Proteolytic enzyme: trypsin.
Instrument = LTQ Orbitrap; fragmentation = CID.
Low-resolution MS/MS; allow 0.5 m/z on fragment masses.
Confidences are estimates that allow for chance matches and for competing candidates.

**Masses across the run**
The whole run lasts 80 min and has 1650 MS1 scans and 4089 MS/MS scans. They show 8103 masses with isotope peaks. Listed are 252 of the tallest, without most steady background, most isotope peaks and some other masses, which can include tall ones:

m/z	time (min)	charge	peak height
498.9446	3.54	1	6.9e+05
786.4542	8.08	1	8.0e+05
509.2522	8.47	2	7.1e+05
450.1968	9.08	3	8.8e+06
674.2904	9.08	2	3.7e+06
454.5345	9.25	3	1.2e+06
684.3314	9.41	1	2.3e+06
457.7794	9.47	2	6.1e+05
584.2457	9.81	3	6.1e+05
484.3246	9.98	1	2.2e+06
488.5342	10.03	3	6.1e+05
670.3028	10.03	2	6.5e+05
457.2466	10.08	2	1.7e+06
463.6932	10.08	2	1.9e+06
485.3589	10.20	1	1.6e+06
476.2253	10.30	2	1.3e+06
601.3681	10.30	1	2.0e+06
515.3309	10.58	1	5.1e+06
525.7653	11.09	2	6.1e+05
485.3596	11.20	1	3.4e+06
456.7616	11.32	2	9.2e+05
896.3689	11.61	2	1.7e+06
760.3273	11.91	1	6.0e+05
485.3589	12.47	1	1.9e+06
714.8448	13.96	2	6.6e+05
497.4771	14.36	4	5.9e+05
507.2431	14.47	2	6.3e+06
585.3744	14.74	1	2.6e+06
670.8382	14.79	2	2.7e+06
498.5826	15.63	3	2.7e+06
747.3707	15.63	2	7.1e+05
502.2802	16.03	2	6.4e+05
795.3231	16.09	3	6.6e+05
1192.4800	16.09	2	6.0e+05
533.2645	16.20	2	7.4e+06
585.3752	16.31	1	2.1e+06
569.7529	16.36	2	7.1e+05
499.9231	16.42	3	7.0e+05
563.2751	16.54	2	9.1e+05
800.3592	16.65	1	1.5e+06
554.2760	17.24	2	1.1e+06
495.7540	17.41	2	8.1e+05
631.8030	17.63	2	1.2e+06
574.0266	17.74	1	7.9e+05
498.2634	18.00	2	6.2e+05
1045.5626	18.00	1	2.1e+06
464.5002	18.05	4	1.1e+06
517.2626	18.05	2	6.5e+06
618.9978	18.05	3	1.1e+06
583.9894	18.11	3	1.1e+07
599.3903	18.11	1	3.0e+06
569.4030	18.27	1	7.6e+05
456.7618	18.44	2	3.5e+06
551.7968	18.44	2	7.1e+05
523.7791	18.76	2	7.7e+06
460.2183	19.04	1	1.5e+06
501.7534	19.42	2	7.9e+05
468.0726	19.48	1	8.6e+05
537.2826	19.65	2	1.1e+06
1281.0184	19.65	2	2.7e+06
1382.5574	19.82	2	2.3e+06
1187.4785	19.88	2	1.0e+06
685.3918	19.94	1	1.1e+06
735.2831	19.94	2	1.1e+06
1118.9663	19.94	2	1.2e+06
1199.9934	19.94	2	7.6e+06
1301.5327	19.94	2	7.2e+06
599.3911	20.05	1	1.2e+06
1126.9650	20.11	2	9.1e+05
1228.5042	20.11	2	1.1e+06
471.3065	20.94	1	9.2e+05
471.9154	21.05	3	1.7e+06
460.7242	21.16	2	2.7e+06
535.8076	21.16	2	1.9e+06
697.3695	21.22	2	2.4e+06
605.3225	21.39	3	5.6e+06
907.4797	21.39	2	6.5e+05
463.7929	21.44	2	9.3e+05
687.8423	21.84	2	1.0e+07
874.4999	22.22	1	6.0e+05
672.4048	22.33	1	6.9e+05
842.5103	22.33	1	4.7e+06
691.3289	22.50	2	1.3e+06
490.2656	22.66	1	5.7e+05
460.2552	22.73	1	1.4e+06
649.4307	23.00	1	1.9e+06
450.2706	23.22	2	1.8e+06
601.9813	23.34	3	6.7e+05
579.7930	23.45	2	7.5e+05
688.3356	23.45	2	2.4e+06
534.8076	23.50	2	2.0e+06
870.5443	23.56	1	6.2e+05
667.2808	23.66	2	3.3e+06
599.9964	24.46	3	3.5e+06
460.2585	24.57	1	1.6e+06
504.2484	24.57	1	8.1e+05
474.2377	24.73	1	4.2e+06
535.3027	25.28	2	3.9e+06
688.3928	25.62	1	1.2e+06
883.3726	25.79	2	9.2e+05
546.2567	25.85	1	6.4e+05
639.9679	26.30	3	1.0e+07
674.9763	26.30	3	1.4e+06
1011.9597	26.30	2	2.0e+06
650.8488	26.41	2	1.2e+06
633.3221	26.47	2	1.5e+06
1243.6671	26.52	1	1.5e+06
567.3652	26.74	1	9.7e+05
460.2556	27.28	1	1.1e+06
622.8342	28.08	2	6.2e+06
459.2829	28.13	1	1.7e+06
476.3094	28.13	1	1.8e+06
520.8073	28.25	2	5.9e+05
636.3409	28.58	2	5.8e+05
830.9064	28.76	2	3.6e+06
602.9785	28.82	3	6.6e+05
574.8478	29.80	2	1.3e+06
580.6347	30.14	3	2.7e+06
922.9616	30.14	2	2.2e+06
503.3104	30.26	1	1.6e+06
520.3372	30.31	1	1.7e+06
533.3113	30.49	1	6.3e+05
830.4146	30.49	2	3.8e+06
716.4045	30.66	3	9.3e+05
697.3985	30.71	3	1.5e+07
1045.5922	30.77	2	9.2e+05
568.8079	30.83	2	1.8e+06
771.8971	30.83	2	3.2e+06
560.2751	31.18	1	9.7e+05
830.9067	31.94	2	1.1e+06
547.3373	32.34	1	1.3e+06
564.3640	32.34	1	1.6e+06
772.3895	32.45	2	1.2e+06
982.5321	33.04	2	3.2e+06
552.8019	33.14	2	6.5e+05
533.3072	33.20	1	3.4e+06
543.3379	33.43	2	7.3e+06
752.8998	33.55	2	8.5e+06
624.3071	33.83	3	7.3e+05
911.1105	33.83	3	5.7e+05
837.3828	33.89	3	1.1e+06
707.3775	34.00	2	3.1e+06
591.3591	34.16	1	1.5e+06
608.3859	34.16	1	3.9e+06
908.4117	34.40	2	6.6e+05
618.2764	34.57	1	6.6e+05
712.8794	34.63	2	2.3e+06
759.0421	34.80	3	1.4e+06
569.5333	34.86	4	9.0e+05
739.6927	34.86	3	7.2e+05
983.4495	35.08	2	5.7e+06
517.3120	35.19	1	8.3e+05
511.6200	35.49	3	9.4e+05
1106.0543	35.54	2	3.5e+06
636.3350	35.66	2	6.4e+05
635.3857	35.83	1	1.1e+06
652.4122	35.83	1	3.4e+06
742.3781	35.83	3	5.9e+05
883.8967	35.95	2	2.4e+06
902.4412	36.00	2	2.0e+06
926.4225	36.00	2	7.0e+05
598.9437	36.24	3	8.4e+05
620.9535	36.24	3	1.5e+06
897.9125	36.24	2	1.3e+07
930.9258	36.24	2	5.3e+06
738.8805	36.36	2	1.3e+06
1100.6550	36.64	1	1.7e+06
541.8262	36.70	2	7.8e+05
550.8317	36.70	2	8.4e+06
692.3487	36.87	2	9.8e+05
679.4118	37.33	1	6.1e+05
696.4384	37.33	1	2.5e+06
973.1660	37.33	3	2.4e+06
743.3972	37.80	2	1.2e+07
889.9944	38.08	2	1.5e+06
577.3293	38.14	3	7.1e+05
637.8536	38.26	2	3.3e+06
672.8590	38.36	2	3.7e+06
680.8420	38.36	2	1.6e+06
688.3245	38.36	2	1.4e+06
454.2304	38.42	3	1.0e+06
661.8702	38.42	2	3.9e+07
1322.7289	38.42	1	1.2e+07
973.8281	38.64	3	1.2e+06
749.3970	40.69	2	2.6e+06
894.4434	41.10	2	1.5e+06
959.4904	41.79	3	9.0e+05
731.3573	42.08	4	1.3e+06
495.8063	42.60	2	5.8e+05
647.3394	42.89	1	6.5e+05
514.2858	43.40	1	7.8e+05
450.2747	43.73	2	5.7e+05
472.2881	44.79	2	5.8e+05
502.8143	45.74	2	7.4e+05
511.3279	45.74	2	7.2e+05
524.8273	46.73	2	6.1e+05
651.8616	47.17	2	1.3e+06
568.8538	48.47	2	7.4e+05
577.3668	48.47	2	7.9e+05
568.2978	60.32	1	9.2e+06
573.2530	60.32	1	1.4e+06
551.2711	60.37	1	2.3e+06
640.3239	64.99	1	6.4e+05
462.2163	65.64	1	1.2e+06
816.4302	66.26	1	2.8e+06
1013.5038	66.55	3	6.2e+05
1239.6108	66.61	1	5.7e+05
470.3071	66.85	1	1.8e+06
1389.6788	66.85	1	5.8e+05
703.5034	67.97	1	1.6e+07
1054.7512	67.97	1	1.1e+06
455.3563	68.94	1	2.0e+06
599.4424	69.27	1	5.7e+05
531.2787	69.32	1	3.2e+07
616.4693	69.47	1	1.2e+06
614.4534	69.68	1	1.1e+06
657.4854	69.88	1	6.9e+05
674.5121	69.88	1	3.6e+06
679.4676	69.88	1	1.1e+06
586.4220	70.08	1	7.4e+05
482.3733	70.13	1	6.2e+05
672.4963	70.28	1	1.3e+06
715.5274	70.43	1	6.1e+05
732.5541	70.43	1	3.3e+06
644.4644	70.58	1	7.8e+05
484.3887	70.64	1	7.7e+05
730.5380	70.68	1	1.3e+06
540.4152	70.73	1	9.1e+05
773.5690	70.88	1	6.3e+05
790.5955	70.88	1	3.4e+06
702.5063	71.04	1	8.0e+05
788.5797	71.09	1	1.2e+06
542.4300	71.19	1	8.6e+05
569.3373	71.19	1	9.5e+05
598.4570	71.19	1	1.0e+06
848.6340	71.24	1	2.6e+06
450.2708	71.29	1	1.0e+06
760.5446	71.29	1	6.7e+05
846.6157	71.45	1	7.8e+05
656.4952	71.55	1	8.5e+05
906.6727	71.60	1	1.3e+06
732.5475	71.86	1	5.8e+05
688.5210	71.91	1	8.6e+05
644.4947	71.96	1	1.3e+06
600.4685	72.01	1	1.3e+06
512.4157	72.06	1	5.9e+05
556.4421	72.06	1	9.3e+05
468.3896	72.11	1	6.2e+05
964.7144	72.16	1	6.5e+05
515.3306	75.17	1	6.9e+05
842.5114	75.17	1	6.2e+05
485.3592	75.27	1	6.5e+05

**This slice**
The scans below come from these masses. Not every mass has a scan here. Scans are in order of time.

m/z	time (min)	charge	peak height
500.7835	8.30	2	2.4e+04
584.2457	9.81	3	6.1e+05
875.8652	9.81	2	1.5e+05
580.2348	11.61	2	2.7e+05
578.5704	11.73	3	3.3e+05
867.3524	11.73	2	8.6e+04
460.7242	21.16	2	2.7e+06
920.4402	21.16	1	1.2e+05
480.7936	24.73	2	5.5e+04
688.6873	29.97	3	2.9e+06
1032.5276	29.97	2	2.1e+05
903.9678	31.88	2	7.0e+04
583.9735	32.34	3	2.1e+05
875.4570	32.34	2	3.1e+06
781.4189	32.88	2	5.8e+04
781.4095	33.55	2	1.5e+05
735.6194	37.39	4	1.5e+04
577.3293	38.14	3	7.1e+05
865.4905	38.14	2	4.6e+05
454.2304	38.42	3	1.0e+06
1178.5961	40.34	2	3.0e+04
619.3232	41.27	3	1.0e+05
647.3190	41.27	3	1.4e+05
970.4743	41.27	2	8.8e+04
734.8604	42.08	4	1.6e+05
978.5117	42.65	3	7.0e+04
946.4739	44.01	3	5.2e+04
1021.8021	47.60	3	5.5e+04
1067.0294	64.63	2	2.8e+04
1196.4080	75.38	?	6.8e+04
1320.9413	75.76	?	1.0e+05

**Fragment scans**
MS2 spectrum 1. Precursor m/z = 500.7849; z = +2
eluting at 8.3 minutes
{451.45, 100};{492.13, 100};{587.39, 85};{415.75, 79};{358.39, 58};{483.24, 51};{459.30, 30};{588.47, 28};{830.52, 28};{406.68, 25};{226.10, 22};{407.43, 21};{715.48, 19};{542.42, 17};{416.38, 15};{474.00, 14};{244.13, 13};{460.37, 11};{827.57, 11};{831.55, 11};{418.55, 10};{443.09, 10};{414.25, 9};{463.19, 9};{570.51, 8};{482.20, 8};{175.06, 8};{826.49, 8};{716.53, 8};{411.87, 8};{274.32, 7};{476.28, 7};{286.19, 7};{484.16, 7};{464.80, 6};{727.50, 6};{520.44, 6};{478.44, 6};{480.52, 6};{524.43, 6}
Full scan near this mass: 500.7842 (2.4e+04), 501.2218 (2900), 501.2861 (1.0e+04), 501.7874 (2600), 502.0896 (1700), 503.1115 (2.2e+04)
Annotation: 175.06 is y1 +R; 274.32 is y2 +V; 459.30 is y4 +NA; 587.39 is y5 +Q; 715.48 is y6 +K; 358.39 is y6²⁺; 830.52 is y7 +D; 415.75 is y7²⁺; 451.45 is y8²⁺ +A; 286.19 is b3 +VAD; 414.25 is b4 +K; 542.42 is b5 +Q; 727.50 is b7 +NA; 826.49 is b8 +V; 524.43 is b5-H2O; 492.13 is prec-H2O²⁺; 460.37 is y4 13C; 588.47 is y5 13C; 716.53 is y6 13C; 831.55 is y7 13C
Proposed peptides:
1. VADKQNAVR (confidence 99%)

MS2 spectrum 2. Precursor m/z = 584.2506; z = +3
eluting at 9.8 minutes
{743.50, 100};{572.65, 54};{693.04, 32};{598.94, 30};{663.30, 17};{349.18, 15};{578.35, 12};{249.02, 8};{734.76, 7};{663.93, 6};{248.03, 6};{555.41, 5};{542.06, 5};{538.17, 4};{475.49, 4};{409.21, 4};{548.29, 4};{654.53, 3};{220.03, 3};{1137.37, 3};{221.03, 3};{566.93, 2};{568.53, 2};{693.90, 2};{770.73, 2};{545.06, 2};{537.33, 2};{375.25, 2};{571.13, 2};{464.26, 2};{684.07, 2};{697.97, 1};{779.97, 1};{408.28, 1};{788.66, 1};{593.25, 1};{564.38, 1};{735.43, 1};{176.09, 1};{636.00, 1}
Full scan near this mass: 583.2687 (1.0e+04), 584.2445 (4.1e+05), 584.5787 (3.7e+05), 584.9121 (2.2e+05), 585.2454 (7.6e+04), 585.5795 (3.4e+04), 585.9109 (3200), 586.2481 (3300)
Annotation: 349.18 is y3 +SSR; 593.25 is y5 +ED; 475.49 is y8²⁺ +SIR; 598.94 is y10²⁺ +SC(cam); 663.30 is y11²⁺ +E; 743.50 is y12²⁺ +C(cam); 654.53 is y11-H2O²⁺; 248.03 is b2-H2O; 249.02 is b2-NH3; 409.21 is b3-NH3; 537.33 is b4-H2O; 538.17 is b4-NH3; 693.04 is b11-H2O²⁺; 578.35 is prec-H2O³⁺
Proposed peptides:
1. QHC(cam)ESC(cam)SIREDSSR (confidence 99%)

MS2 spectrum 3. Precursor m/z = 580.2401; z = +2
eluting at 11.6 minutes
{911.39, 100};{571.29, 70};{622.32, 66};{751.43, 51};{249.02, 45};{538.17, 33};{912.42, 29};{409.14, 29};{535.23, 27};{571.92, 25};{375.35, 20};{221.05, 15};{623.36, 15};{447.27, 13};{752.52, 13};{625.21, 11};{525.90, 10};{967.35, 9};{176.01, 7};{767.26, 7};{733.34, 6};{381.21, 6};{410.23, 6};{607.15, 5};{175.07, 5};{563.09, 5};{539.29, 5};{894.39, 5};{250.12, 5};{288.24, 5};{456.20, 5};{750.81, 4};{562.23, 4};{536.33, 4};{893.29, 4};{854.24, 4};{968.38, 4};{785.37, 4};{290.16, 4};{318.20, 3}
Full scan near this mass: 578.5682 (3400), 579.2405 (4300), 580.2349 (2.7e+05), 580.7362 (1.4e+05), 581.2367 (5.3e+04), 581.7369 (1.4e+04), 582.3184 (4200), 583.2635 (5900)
Annotation: 175.07 is y1 +R; 288.24 is y2 +I; 375.35 is y3 +S; 535.23 is y4 +C(cam); 622.32 is y5 +S; 751.43 is y6 +E; 911.39 is y7 +C(cam); 456.20 is y7²⁺; 249.02 is b2 +(pyro)-QH; 409.14 is b3 +C(cam); 538.17 is b4 +E; 625.21 is b5 +S; 785.37 is b6 +C(cam); 733.34 is y6-H2O; 893.29 is y7-H2O; 894.39 is y7-NH3; 447.27 is y7-H2O²⁺; 607.15 is b5-H2O; 767.26 is b6-H2O; 854.24 is b7-H2O; 967.35 is b8-H2O; 221.05 is a2; 381.21 is a3; 571.29 is prec-H2O²⁺; 410.23 is b3 13C; 536.33 is y4 13C; 539.29 is b4 13C; 623.36 is y5 13C; 752.52 is y6 13C; 912.42 is y7 13C
Proposed peptides:
1. (pyro)-QHC(cam)ESC(cam)SIR (confidence 99%)

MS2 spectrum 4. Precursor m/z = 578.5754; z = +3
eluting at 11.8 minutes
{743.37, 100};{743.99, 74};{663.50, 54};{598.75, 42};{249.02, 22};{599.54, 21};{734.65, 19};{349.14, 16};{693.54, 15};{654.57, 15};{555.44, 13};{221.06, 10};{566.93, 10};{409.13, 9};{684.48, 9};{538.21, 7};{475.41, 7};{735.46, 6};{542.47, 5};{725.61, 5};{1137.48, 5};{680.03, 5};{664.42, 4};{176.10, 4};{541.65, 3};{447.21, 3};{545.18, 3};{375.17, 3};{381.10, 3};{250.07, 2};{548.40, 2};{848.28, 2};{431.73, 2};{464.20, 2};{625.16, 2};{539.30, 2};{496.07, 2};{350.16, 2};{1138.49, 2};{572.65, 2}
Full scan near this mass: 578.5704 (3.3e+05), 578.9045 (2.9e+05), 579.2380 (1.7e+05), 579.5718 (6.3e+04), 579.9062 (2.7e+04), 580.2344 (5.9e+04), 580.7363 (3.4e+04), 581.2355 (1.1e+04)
Relative to scan 2, this peptide measures about 17.03 Da lighter. Shared peaks include that scan's y3, y8²⁺, y10²⁺, y11²⁺ and y12²⁺.
Annotation: 349.14 is y3 +SSR; 464.20 is y4 +D; 431.73 is y7²⁺ +IRE; 475.41 is y8²⁺ +S; 555.44 is y9²⁺ +C(cam); 598.75 is y10²⁺ +S; 663.50 is y11²⁺ +E; 743.37 is y12²⁺ +C(cam); 496.07 is y12³⁺; 541.65 is y13³⁺ +H; 249.02 is b2 +(pyro)-QH; 409.13 is b3 +C(cam); 538.21 is b4 +E; 625.16 is b5 +S; 693.54 is b11²⁺; 447.21 is y4-NH3; 684.48 is b11-H2O²⁺; 221.06 is a2; 381.10 is a3; 654.57 is y11-H2O²⁺ or y11-NH3²⁺; 734.65 is y12-H2O²⁺ or y12-NH3²⁺; 350.16 is y3 13C; 539.30 is b4 13C
Proposed peptides:
1. (pyro)-QHC(cam)ESC(cam)SIREDSSR (confidence 99%)

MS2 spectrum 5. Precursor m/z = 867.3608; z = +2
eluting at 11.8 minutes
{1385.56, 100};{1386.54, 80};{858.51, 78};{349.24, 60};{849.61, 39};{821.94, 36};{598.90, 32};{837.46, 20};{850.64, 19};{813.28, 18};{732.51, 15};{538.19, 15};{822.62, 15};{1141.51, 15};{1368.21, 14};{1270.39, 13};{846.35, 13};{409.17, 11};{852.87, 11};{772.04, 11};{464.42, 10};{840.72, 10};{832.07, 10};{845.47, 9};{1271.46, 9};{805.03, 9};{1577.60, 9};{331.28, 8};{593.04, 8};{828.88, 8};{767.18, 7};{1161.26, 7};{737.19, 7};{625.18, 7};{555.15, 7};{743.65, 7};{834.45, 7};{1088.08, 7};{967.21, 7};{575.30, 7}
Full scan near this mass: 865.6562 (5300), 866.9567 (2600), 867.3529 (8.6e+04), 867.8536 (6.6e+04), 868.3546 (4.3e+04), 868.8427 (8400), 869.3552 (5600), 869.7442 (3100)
The same neutral mass as scan 4, at another charge and at about the same time. Shared peaks include scan 4's b3, b4, b5, y3, y4, y9²⁺, y10²⁺ and y12²⁺.
Annotation: 349.24 is y3 +SSR; 464.42 is y4 +D; 555.15 is y9²⁺; 598.90 is y10²⁺ +S; 743.65 is y12²⁺ +C(cam)E; 409.17 is b3 +(pyro)-QHC(cam); 538.19 is b4 +E; 625.18 is b5 +S; 1141.51 is b9; 1270.39 is b10 +E; 1385.56 is b11 +D; 331.28 is y3-H2O; 575.30 is y5-H2O; 845.47 is y7-NH3; 767.18 is b6-H2O; 858.51 is prec-H2O²⁺; 1271.46 is b10 13C; 1386.54 is b11 13C
Proposed peptides:
1. (pyro)-QHC(cam)ESC(cam)SIREDSSR (confidence 99%)

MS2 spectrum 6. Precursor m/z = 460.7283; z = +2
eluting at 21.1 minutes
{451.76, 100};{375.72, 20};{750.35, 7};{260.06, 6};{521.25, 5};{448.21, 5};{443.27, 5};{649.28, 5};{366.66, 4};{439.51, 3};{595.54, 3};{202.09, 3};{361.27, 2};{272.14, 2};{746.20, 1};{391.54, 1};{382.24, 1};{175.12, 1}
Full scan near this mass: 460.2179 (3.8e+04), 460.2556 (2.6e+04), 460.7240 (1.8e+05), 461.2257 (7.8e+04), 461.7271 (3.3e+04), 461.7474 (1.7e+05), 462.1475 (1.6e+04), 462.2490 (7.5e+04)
Annotation: 175.12 is y1 +R; 361.27 is y2 +W; 521.25 is y3 +C(cam); 649.28 is y4 +Q; 750.35 is y5 +T; 375.72 is y5²⁺; 272.14 is b3 +GLT; 366.66 is y5-H2O²⁺; 382.24 is b4-H2O; 451.76 is prec-H2O²⁺
Proposed peptides:
1. GLTQC(cam)WR (confidence 99%)

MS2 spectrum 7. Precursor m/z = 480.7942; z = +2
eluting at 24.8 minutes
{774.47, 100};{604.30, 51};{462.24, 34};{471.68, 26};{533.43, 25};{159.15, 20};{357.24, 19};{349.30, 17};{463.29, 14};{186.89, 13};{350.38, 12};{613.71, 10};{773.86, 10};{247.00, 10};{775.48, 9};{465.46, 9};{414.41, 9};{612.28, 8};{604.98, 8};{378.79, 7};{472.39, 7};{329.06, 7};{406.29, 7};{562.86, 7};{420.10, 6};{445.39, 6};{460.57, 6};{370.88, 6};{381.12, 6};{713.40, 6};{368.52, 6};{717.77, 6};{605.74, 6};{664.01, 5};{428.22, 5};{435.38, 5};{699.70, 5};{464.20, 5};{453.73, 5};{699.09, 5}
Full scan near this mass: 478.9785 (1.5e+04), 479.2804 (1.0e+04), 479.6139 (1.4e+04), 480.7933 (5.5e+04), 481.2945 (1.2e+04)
Annotation: 349.30 is y3 +TTK; 462.24 is y4 +I; 533.43 is y5 +A; 604.30 is y6 +A; 774.47 is y8 +GI; 186.89 is b2 +SV; 357.24 is b4 +GI; 428.22 is b5 +A; 612.28 is b7 +AI; 713.40 is b8 +T; 445.39 is y4-NH3; 159.15 is a2; 329.06 is a4; 471.68 is prec-H2O²⁺; 463.29 is y4 13C; 775.48 is y8 13C
Proposed peptides:
1. SVGIAAITTK (confidence 99%)

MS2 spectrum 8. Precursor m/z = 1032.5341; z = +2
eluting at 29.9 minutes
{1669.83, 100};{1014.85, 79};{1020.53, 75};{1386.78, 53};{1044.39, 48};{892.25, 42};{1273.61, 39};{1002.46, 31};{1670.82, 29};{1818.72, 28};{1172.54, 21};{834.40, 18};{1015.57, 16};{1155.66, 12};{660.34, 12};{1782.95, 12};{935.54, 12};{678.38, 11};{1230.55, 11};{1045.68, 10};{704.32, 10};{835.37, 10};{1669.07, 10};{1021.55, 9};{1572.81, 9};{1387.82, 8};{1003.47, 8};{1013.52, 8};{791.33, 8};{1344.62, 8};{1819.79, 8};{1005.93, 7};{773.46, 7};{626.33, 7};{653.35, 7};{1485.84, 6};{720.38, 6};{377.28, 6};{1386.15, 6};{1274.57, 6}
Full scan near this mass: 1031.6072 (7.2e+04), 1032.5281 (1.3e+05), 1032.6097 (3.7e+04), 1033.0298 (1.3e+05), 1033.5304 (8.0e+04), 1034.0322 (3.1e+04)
Annotation: 720.38 is y6; 834.40 is y7 +N; 1044.39 is y9 +PI; 1172.54 is y10 +Q; 1273.61 is y11 +T; 1386.78 is y12 +L; 1485.84 is y13 +V; 1572.81 is y14 +S; 1669.83 is y15 +P; 1782.95 is y16 +L; 892.25 is y16²⁺; 935.54 is y17²⁺ +S; 678.38 is b7; 791.33 is b8 +L; 1020.53 is b10 +TQ; 1230.55 is b12 +PI; 1344.62 is b13 +N; 377.28 is b4-H2O; 660.34 is b7-H2O; 773.46 is b8-H2O; 1002.46 is b10-H2O; 835.37 is y7 13C; 1021.55 is b10 13C; 1274.57 is y11 13C; 1387.82 is y12 13C; 1670.82 is y15 13C
Proposed peptides:
1. GHSLPSVLTQPINC(cam)QADAR (confidence 90%)

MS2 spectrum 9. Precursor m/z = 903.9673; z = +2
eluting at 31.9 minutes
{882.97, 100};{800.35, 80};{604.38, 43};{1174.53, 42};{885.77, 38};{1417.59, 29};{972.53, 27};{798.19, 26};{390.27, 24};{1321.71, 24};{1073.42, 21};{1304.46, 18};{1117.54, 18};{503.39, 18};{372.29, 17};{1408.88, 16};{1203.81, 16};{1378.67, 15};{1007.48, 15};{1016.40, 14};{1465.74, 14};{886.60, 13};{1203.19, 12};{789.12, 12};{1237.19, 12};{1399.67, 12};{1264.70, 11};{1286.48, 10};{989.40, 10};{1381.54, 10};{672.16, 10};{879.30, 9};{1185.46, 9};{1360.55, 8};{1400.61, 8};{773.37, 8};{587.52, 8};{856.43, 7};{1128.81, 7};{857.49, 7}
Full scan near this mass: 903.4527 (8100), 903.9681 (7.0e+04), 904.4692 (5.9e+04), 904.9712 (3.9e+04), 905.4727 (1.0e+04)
Annotation: 390.27 is y3 +ENK; 503.39 is y4 +I; 604.38 is y5 +T; 800.35 is y7 +PV; 972.53 is y8 +D(cam); 1073.42 is y9 +T; 1174.53 is y10 +T; 1321.71 is y11 +F; 1378.67 is y12 +G; 1465.74 is y13 +S; 798.19 is y14²⁺ +E; 1007.48 is b9; 1203.81 is b11 +PV; 1304.46 is b12 +T; 1417.59 is b13 +I; 372.29 is y3-H2O; 789.12 is y14-H2O²⁺; 989.40 is b9-H2O; 1185.46 is b11-H2O; 1399.67 is b13-H2O; 1400.61 is b13-H2O 13C
Proposed peptides:
1. LVESGFTTD(cam)PVTIENK (confidence 75%)
2. LVE(cam)SGFTTDPVTIENK (confidence 10%)

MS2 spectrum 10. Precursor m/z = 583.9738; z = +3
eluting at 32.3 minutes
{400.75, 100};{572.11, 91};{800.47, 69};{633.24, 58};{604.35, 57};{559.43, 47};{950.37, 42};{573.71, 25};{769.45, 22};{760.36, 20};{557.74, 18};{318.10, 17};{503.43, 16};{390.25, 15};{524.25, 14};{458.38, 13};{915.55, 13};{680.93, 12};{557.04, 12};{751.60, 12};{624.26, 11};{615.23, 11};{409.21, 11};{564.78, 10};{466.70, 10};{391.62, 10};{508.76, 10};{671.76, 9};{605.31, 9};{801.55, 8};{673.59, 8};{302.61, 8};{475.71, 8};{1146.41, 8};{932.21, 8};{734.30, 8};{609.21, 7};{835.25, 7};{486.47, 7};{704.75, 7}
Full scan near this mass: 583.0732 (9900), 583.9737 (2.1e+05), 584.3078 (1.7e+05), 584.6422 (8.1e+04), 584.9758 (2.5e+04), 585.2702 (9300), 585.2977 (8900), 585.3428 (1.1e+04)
Annotation: 390.25 is y3 +ENK; 503.43 is y4 +I; 604.35 is y5 +T; 302.61 is y5²⁺; 800.47 is y7 +PV; 400.75 is y7²⁺; 915.55 is y8 +D; 458.38 is y8²⁺; 508.76 is y9²⁺ +T; 559.43 is y10²⁺ +T; 704.75 is y13²⁺ +SGF; 769.45 is y14²⁺ +E; 734.30 is b7; 835.25 is b8 +T; 950.37 is b9 +D; 475.71 is b9²⁺; 524.25 is b10²⁺ +P; 1146.41 is b11 +V; 573.71 is b11²⁺; 680.93 is b13²⁺ +TI; 760.36 is y14-H2O²⁺; 409.21 is b8-H2O²⁺; 466.70 is b9-H2O²⁺; 564.78 is b11-H2O²⁺; 615.23 is b6-H2O or b12-H2O²⁺; 633.24 is b6 or y11²⁺; 605.31 is y5 13C; 801.55 is y7 13C
Proposed peptides:
1. LVESGFTTDPVTIENK (confidence 99%)

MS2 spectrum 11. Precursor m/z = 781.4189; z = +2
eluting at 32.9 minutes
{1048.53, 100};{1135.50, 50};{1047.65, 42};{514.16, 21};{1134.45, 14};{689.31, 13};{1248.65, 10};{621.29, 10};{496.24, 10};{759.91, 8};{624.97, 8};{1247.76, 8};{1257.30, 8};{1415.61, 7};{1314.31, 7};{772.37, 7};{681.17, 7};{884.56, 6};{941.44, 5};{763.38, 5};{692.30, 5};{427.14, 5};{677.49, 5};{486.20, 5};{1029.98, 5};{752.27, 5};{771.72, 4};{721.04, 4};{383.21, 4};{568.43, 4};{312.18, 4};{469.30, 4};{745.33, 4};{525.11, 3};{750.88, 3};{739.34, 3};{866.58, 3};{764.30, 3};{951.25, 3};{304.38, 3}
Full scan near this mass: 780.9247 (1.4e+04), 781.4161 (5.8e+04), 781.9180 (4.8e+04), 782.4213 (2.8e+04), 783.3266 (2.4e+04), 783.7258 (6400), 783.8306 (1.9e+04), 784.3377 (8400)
Annotation: 621.29 is y5; 692.30 is y6 +A; 1048.53 is y9 +PSD(cam); 1135.50 is y10 +S; 568.43 is y10²⁺; 1248.65 is y11 +L; 624.97 is y11²⁺; 689.31 is y12²⁺ +E; 427.14 is b4; 514.16 is b5 +S; 941.44 is b9; 1415.61 is b13; 496.24 is b5-H2O; 486.20 is a5; 772.37 is prec-H2O²⁺
Proposed peptides:
1. AIELSPSD(cam)APYITK (confidence 70%)

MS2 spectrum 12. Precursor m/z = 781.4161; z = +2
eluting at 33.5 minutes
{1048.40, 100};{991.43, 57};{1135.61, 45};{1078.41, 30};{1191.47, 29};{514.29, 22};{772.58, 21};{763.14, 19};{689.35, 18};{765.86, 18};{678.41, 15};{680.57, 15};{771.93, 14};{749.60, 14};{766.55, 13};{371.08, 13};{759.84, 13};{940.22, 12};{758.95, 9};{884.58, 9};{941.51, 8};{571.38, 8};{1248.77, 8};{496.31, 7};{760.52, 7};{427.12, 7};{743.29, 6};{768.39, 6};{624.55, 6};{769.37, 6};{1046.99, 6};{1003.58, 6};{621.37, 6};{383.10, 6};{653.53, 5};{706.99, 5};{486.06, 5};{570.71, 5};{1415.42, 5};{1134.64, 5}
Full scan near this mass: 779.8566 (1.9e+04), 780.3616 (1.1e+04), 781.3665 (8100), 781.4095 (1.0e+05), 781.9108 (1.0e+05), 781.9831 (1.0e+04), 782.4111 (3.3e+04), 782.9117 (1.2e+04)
Annotation: none made
Proposed peptides: unassigned

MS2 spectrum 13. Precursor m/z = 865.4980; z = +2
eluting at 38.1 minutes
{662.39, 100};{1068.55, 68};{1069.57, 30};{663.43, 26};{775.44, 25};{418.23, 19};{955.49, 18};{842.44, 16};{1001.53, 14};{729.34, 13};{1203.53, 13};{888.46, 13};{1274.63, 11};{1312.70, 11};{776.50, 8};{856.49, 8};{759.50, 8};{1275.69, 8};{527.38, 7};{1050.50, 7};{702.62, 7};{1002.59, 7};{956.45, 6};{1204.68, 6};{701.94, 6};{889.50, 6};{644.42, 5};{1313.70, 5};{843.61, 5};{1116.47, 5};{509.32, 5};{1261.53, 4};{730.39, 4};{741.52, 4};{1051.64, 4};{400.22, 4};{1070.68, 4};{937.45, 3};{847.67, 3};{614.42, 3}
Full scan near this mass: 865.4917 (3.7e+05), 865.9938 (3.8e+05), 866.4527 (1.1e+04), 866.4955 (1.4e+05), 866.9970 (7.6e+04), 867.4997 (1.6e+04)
Annotation: 418.23 is y4; 662.39 is y6 +PF; 775.44 is y7 +I; 888.46 is y8 +L; 1001.53 is y9 +I; 1116.47 is y10 +D; 1203.53 is y11 +S; 1274.63 is y12 +A; 701.94 is y13²⁺ +K; 759.50 is y14²⁺ +D; 527.38 is b5; 614.42 is b6 +S; 729.34 is b7 +D; 842.44 is b8 +I; 955.49 is b9 +L; 1068.55 is b10 +I; 1312.70 is b12 +PF; 400.22 is y4-H2O; 644.42 is y6-H2O; 509.32 is b5-H2O; 937.45 is b9-H2O; 1050.50 is b10-H2O; 856.49 is prec-H2O²⁺; 663.43 is y6 13C; 730.39 is b7 13C; 776.50 is y7 13C; 843.61 is b8 13C; 889.50 is y8 13C; 956.45 is b9 13C; 1002.59 is y9 13C; 1069.57 is b10 13C; 1204.68 is y11 13C; 1275.69 is y12 13C; 1313.70 is b12 13C
Proposed peptides:
1. VLDKASDILIPFPSSK (confidence 99%)

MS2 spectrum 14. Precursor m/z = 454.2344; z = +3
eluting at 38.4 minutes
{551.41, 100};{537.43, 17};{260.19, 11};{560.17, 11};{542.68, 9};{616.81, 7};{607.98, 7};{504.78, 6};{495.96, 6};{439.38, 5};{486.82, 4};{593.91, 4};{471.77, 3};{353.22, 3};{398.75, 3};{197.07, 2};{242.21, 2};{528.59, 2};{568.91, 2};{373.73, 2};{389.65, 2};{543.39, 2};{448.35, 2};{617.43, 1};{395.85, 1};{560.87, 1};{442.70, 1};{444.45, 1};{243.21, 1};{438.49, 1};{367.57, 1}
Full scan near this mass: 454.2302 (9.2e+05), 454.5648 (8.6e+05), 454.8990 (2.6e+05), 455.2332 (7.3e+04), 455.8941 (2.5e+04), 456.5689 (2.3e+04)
Annotation: none made
Proposed peptides: no peptide assigned

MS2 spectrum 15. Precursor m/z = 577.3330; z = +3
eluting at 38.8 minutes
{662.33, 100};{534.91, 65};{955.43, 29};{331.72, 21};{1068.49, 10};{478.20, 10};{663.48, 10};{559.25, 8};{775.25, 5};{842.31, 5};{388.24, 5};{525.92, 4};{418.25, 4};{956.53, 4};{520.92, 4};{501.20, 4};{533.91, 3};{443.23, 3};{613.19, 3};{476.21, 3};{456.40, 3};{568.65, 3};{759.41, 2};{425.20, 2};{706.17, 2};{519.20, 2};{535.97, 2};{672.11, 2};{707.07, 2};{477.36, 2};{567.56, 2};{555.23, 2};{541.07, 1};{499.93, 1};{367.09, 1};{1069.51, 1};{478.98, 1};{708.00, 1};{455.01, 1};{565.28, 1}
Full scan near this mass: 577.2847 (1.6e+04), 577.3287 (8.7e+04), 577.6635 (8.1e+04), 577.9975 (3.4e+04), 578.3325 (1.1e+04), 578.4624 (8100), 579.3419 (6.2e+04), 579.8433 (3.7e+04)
Same neutral mass as scan 13, in a different charge state. The peaks in common include scan 13's b8, b9, b10, y4, y6, y7 and y14²⁺.
Annotation: 418.25 is y4; 662.33 is y6 +PF; 331.72 is y6²⁺; 775.25 is y7 +I; 388.24 is y7²⁺; 501.20 is y9²⁺ +IL; 759.41 is y14²⁺; 456.40 is b4; 842.31 is b8; 955.43 is b9 +L; 478.20 is b9²⁺; 1068.49 is b10 +I; 534.91 is b10²⁺; 525.92 is b10-H2O²⁺; 663.48 is y6 13C; 956.53 is b9 13C; 1069.51 is b10 13C
Proposed peptides:
1. VLDKASDILIPFPSSK (confidence 99%)

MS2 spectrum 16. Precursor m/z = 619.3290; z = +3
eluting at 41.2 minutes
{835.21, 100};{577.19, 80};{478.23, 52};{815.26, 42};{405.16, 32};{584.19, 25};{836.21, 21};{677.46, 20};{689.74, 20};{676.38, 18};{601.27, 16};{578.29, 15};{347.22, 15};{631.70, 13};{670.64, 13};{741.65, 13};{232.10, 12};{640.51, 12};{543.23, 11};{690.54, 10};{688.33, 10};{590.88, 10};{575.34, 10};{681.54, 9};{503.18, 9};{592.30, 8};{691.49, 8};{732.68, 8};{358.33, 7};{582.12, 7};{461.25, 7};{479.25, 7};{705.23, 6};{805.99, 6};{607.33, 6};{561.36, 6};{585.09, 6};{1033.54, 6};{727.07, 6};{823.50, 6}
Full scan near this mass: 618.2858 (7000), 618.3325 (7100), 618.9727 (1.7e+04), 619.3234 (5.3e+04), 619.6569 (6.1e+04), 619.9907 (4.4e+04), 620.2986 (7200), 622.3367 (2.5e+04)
Annotation: 232.10 is y2 +GR; 347.22 is y3 +N(deam); 478.23 is y4 +M; 577.19 is y5 +V; 676.38 is y6 +V; 823.50 is y7 +F; 677.46 is y12²⁺; 741.65 is y13²⁺ +Q; 815.26 is y14²⁺ +F; 503.18 is b4; 688.33 is b6 +GK; 1033.54 is b9 +PFT; 590.88 is b10²⁺ +F; 640.51 is b11²⁺ +V; 689.74 is b12²⁺ +V; 461.25 is y4-NH3; 805.99 is y14-H2O²⁺; 543.23 is b5-NH3; 479.25 is y4 13C; 578.29 is y5 13C
Proposed peptides:
1. LNFQGKPFTFVVMN(deam)GR (confidence 98%)

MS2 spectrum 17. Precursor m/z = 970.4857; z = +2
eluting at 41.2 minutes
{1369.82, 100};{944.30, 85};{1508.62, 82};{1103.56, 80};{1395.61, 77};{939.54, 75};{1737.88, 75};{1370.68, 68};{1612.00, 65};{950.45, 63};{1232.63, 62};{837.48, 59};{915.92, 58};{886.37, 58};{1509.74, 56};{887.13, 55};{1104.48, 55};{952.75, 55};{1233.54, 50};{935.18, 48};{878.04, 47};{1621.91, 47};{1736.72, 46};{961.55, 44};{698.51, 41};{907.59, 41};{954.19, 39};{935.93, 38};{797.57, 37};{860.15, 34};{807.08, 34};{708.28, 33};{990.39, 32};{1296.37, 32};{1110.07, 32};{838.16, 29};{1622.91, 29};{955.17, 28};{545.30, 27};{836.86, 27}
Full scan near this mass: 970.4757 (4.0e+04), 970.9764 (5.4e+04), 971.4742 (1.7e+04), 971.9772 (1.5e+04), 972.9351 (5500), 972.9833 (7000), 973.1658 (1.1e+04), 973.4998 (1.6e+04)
Annotation: 545.30 is y5; 990.39 is y8 +C(cam)WV; 1103.56 is y9 +I; 1232.63 is y10 +E; 1369.82 is y11 +H; 1612.00 is y13 +EI; 886.37 is y14²⁺ +C(cam); 935.18 is y15²⁺ +P; 708.28 is b6; 837.48 is b7 +E; 950.45 is b8 +I; 1296.37 is b10 +C(cam)W; 1395.61 is b11 +V; 698.51 is b11²⁺; 1508.62 is b12 +I; 1621.91 is b13 +L; 1736.72 is b14 +D; 961.55 is prec-H2O²⁺; 1104.48 is y9 13C; 1233.54 is y10 13C; 1370.68 is y11 13C; 1509.74 is b12 13C; 1622.91 is b13 13C
Proposed peptides:
1. APC(cam)EIHEIC(cam)WVILDGK (confidence 99%)

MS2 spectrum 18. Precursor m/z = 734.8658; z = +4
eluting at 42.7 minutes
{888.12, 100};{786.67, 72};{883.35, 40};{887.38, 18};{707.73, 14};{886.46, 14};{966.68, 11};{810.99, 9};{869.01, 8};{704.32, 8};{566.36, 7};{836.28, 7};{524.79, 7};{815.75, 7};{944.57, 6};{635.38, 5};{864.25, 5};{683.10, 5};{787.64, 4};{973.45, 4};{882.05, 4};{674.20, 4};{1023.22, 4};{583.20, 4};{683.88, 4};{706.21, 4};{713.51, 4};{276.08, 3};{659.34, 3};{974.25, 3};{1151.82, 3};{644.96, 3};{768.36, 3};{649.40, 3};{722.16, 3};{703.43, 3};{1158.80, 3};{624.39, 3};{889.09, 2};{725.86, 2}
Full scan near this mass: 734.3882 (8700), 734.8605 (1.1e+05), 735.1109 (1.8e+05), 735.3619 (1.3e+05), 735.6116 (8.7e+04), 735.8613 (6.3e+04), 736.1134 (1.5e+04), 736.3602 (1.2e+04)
Annotation: none made
Proposed peptides: none found

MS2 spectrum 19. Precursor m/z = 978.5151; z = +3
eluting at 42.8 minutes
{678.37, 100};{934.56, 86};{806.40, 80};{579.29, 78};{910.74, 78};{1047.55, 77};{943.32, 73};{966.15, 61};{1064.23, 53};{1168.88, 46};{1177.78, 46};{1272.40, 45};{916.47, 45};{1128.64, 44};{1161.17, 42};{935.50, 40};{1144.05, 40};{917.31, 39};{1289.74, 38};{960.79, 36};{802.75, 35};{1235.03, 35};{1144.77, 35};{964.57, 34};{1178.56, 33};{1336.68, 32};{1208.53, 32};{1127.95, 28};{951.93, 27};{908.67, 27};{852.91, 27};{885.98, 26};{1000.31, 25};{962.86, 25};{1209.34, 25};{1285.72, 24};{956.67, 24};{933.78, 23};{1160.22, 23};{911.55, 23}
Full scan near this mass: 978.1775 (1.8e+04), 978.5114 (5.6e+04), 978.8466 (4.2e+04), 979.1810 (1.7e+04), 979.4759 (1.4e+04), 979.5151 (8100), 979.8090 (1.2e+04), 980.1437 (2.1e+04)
Annotation: 579.29 is y5; 678.37 is y6 +V; 806.40 is y7 +Q; 934.56 is y8 +Q; 1047.55 is y9 +L; 1289.74 is y11 +EL; 802.75 is y13²⁺ +KW; 852.91 is y14²⁺ +T; 1144.05 is y19²⁺; 1208.53 is y20²⁺ +Q; 1272.40 is y21²⁺ +Q; 1336.68 is y22²⁺ +E; 943.32 is b15²⁺; 1000.31 is b16²⁺ +L; 1064.23 is b17²⁺ +Q; 1127.95 is b18²⁺ +Q; 1177.78 is b19²⁺ +V; 1235.03 is b20²⁺ +D; 1285.72 is b21²⁺ +T; 935.50 is y8 13C
Proposed peptides:
1. FLEQQNQVLQTKWELLQQVDTSTR selected as M+1 (confidence 80%)
2. FLEQQNQVLQTKWELLQQVN(deam)TSTR selected as M+1 (confidence 10%)

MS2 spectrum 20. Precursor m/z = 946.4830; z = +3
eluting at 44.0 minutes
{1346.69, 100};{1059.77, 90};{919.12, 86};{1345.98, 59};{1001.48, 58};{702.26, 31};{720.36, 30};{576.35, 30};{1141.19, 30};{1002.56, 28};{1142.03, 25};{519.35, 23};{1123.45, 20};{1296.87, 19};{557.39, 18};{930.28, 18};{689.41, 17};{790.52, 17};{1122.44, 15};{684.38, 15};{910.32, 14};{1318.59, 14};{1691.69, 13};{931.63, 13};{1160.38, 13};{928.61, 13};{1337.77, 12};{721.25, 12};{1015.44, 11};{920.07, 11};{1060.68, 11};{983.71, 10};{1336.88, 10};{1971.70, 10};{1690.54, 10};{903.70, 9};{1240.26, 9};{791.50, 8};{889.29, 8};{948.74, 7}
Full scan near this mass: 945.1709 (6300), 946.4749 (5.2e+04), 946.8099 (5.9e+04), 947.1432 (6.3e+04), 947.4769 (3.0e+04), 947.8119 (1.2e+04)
Annotation: none made
Proposed peptides: unidentified

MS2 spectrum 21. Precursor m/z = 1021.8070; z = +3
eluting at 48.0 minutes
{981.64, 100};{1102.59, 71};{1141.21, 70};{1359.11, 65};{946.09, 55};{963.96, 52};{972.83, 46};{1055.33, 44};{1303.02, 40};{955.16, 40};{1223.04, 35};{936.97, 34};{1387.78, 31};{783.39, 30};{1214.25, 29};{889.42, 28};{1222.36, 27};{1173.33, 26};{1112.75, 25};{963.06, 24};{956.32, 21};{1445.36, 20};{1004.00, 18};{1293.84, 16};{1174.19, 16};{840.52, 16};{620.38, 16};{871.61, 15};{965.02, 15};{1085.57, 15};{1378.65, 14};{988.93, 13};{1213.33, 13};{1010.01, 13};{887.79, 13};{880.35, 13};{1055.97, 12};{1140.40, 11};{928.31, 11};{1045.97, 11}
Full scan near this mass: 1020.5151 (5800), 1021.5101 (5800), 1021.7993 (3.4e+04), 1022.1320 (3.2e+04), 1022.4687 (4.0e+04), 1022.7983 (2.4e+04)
Annotation: 620.38 is y5; 783.39 is y6 +Y; 840.52 is y7 +G; 955.16 is y8 +N(deam); 1102.59 is y9 +F; 1173.33 is y10 +A; 887.79 is y24³⁺; 889.42 is b18²⁺; 946.09 is b19²⁺ +L; 1055.33 is b21²⁺ +AF; 1112.75 is b22²⁺ +N(deam); 1141.21 is b23²⁺ +G; 1223.04 is b24²⁺ +Y; 1303.02 is b25²⁺ +C(cam); 1387.78 is b27²⁺ +LG; 1445.36 is b28²⁺ +D; 1085.57 is y9-NH3; 880.35 is b18-H2O²⁺; 936.97 is b19-H2O²⁺; 1045.97 is b21-H2O²⁺; 1293.84 is b25-H2O²⁺; 1378.65 is b27-H2O²⁺; 981.64 is b20²⁺ or b10; 1359.11 is y25²⁺ or b26²⁺; 956.32 is y8 13C; 1174.19 is y10 13C
Proposed peptides:
1. STGTGFVLFASHEDAADALAFN(deam)GYC(cam)LGDR (confidence 90%)

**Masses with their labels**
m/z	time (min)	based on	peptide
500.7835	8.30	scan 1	VADKQNAVR
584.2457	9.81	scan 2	QHC(cam)ESC(cam)SIREDSSR
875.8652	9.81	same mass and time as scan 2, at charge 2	QHC(cam)ESC(cam)SIREDSSR
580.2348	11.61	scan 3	(pyro)-QHC(cam)ESC(cam)SIR
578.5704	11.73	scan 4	(pyro)-QHC(cam)ESC(cam)SIREDSSR
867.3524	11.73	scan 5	(pyro)-QHC(cam)ESC(cam)SIREDSSR
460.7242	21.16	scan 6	GLTQC(cam)WR
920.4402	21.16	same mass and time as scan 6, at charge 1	GLTQC(cam)WR
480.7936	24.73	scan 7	SVGIAAITTK
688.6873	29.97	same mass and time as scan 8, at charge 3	GHSLPSVLTQPINC(cam)QADAR
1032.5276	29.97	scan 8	GHSLPSVLTQPINC(cam)QADAR
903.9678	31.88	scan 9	LVESGFTTD(cam)PVTIENK (site uncertain)
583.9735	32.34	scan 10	LVESGFTTDPVTIENK
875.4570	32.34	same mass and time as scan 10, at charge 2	LVESGFTTDPVTIENK
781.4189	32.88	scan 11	AIELSPSD(cam)APYITK (uncertain)
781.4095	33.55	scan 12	not assigned
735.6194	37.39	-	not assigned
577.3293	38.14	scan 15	VLDKASDILIPFPSSK
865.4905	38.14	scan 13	VLDKASDILIPFPSSK
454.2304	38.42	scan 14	not assigned
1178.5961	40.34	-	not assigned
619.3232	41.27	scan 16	LNFQGKPFTFVVMN(deam)GR
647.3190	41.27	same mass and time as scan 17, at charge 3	APC(cam)EIHEIC(cam)WVILDGK
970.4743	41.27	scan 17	APC(cam)EIHEIC(cam)WVILDGK
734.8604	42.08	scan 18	not assigned
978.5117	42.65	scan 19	FLEQQNQVLQTKWELLQQVDTSTR selected as M+1 (uncertain)
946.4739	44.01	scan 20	not assigned
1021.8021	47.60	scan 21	STGTGFVLFASHEDAADALAFN(deam)GYC(cam)LGDR
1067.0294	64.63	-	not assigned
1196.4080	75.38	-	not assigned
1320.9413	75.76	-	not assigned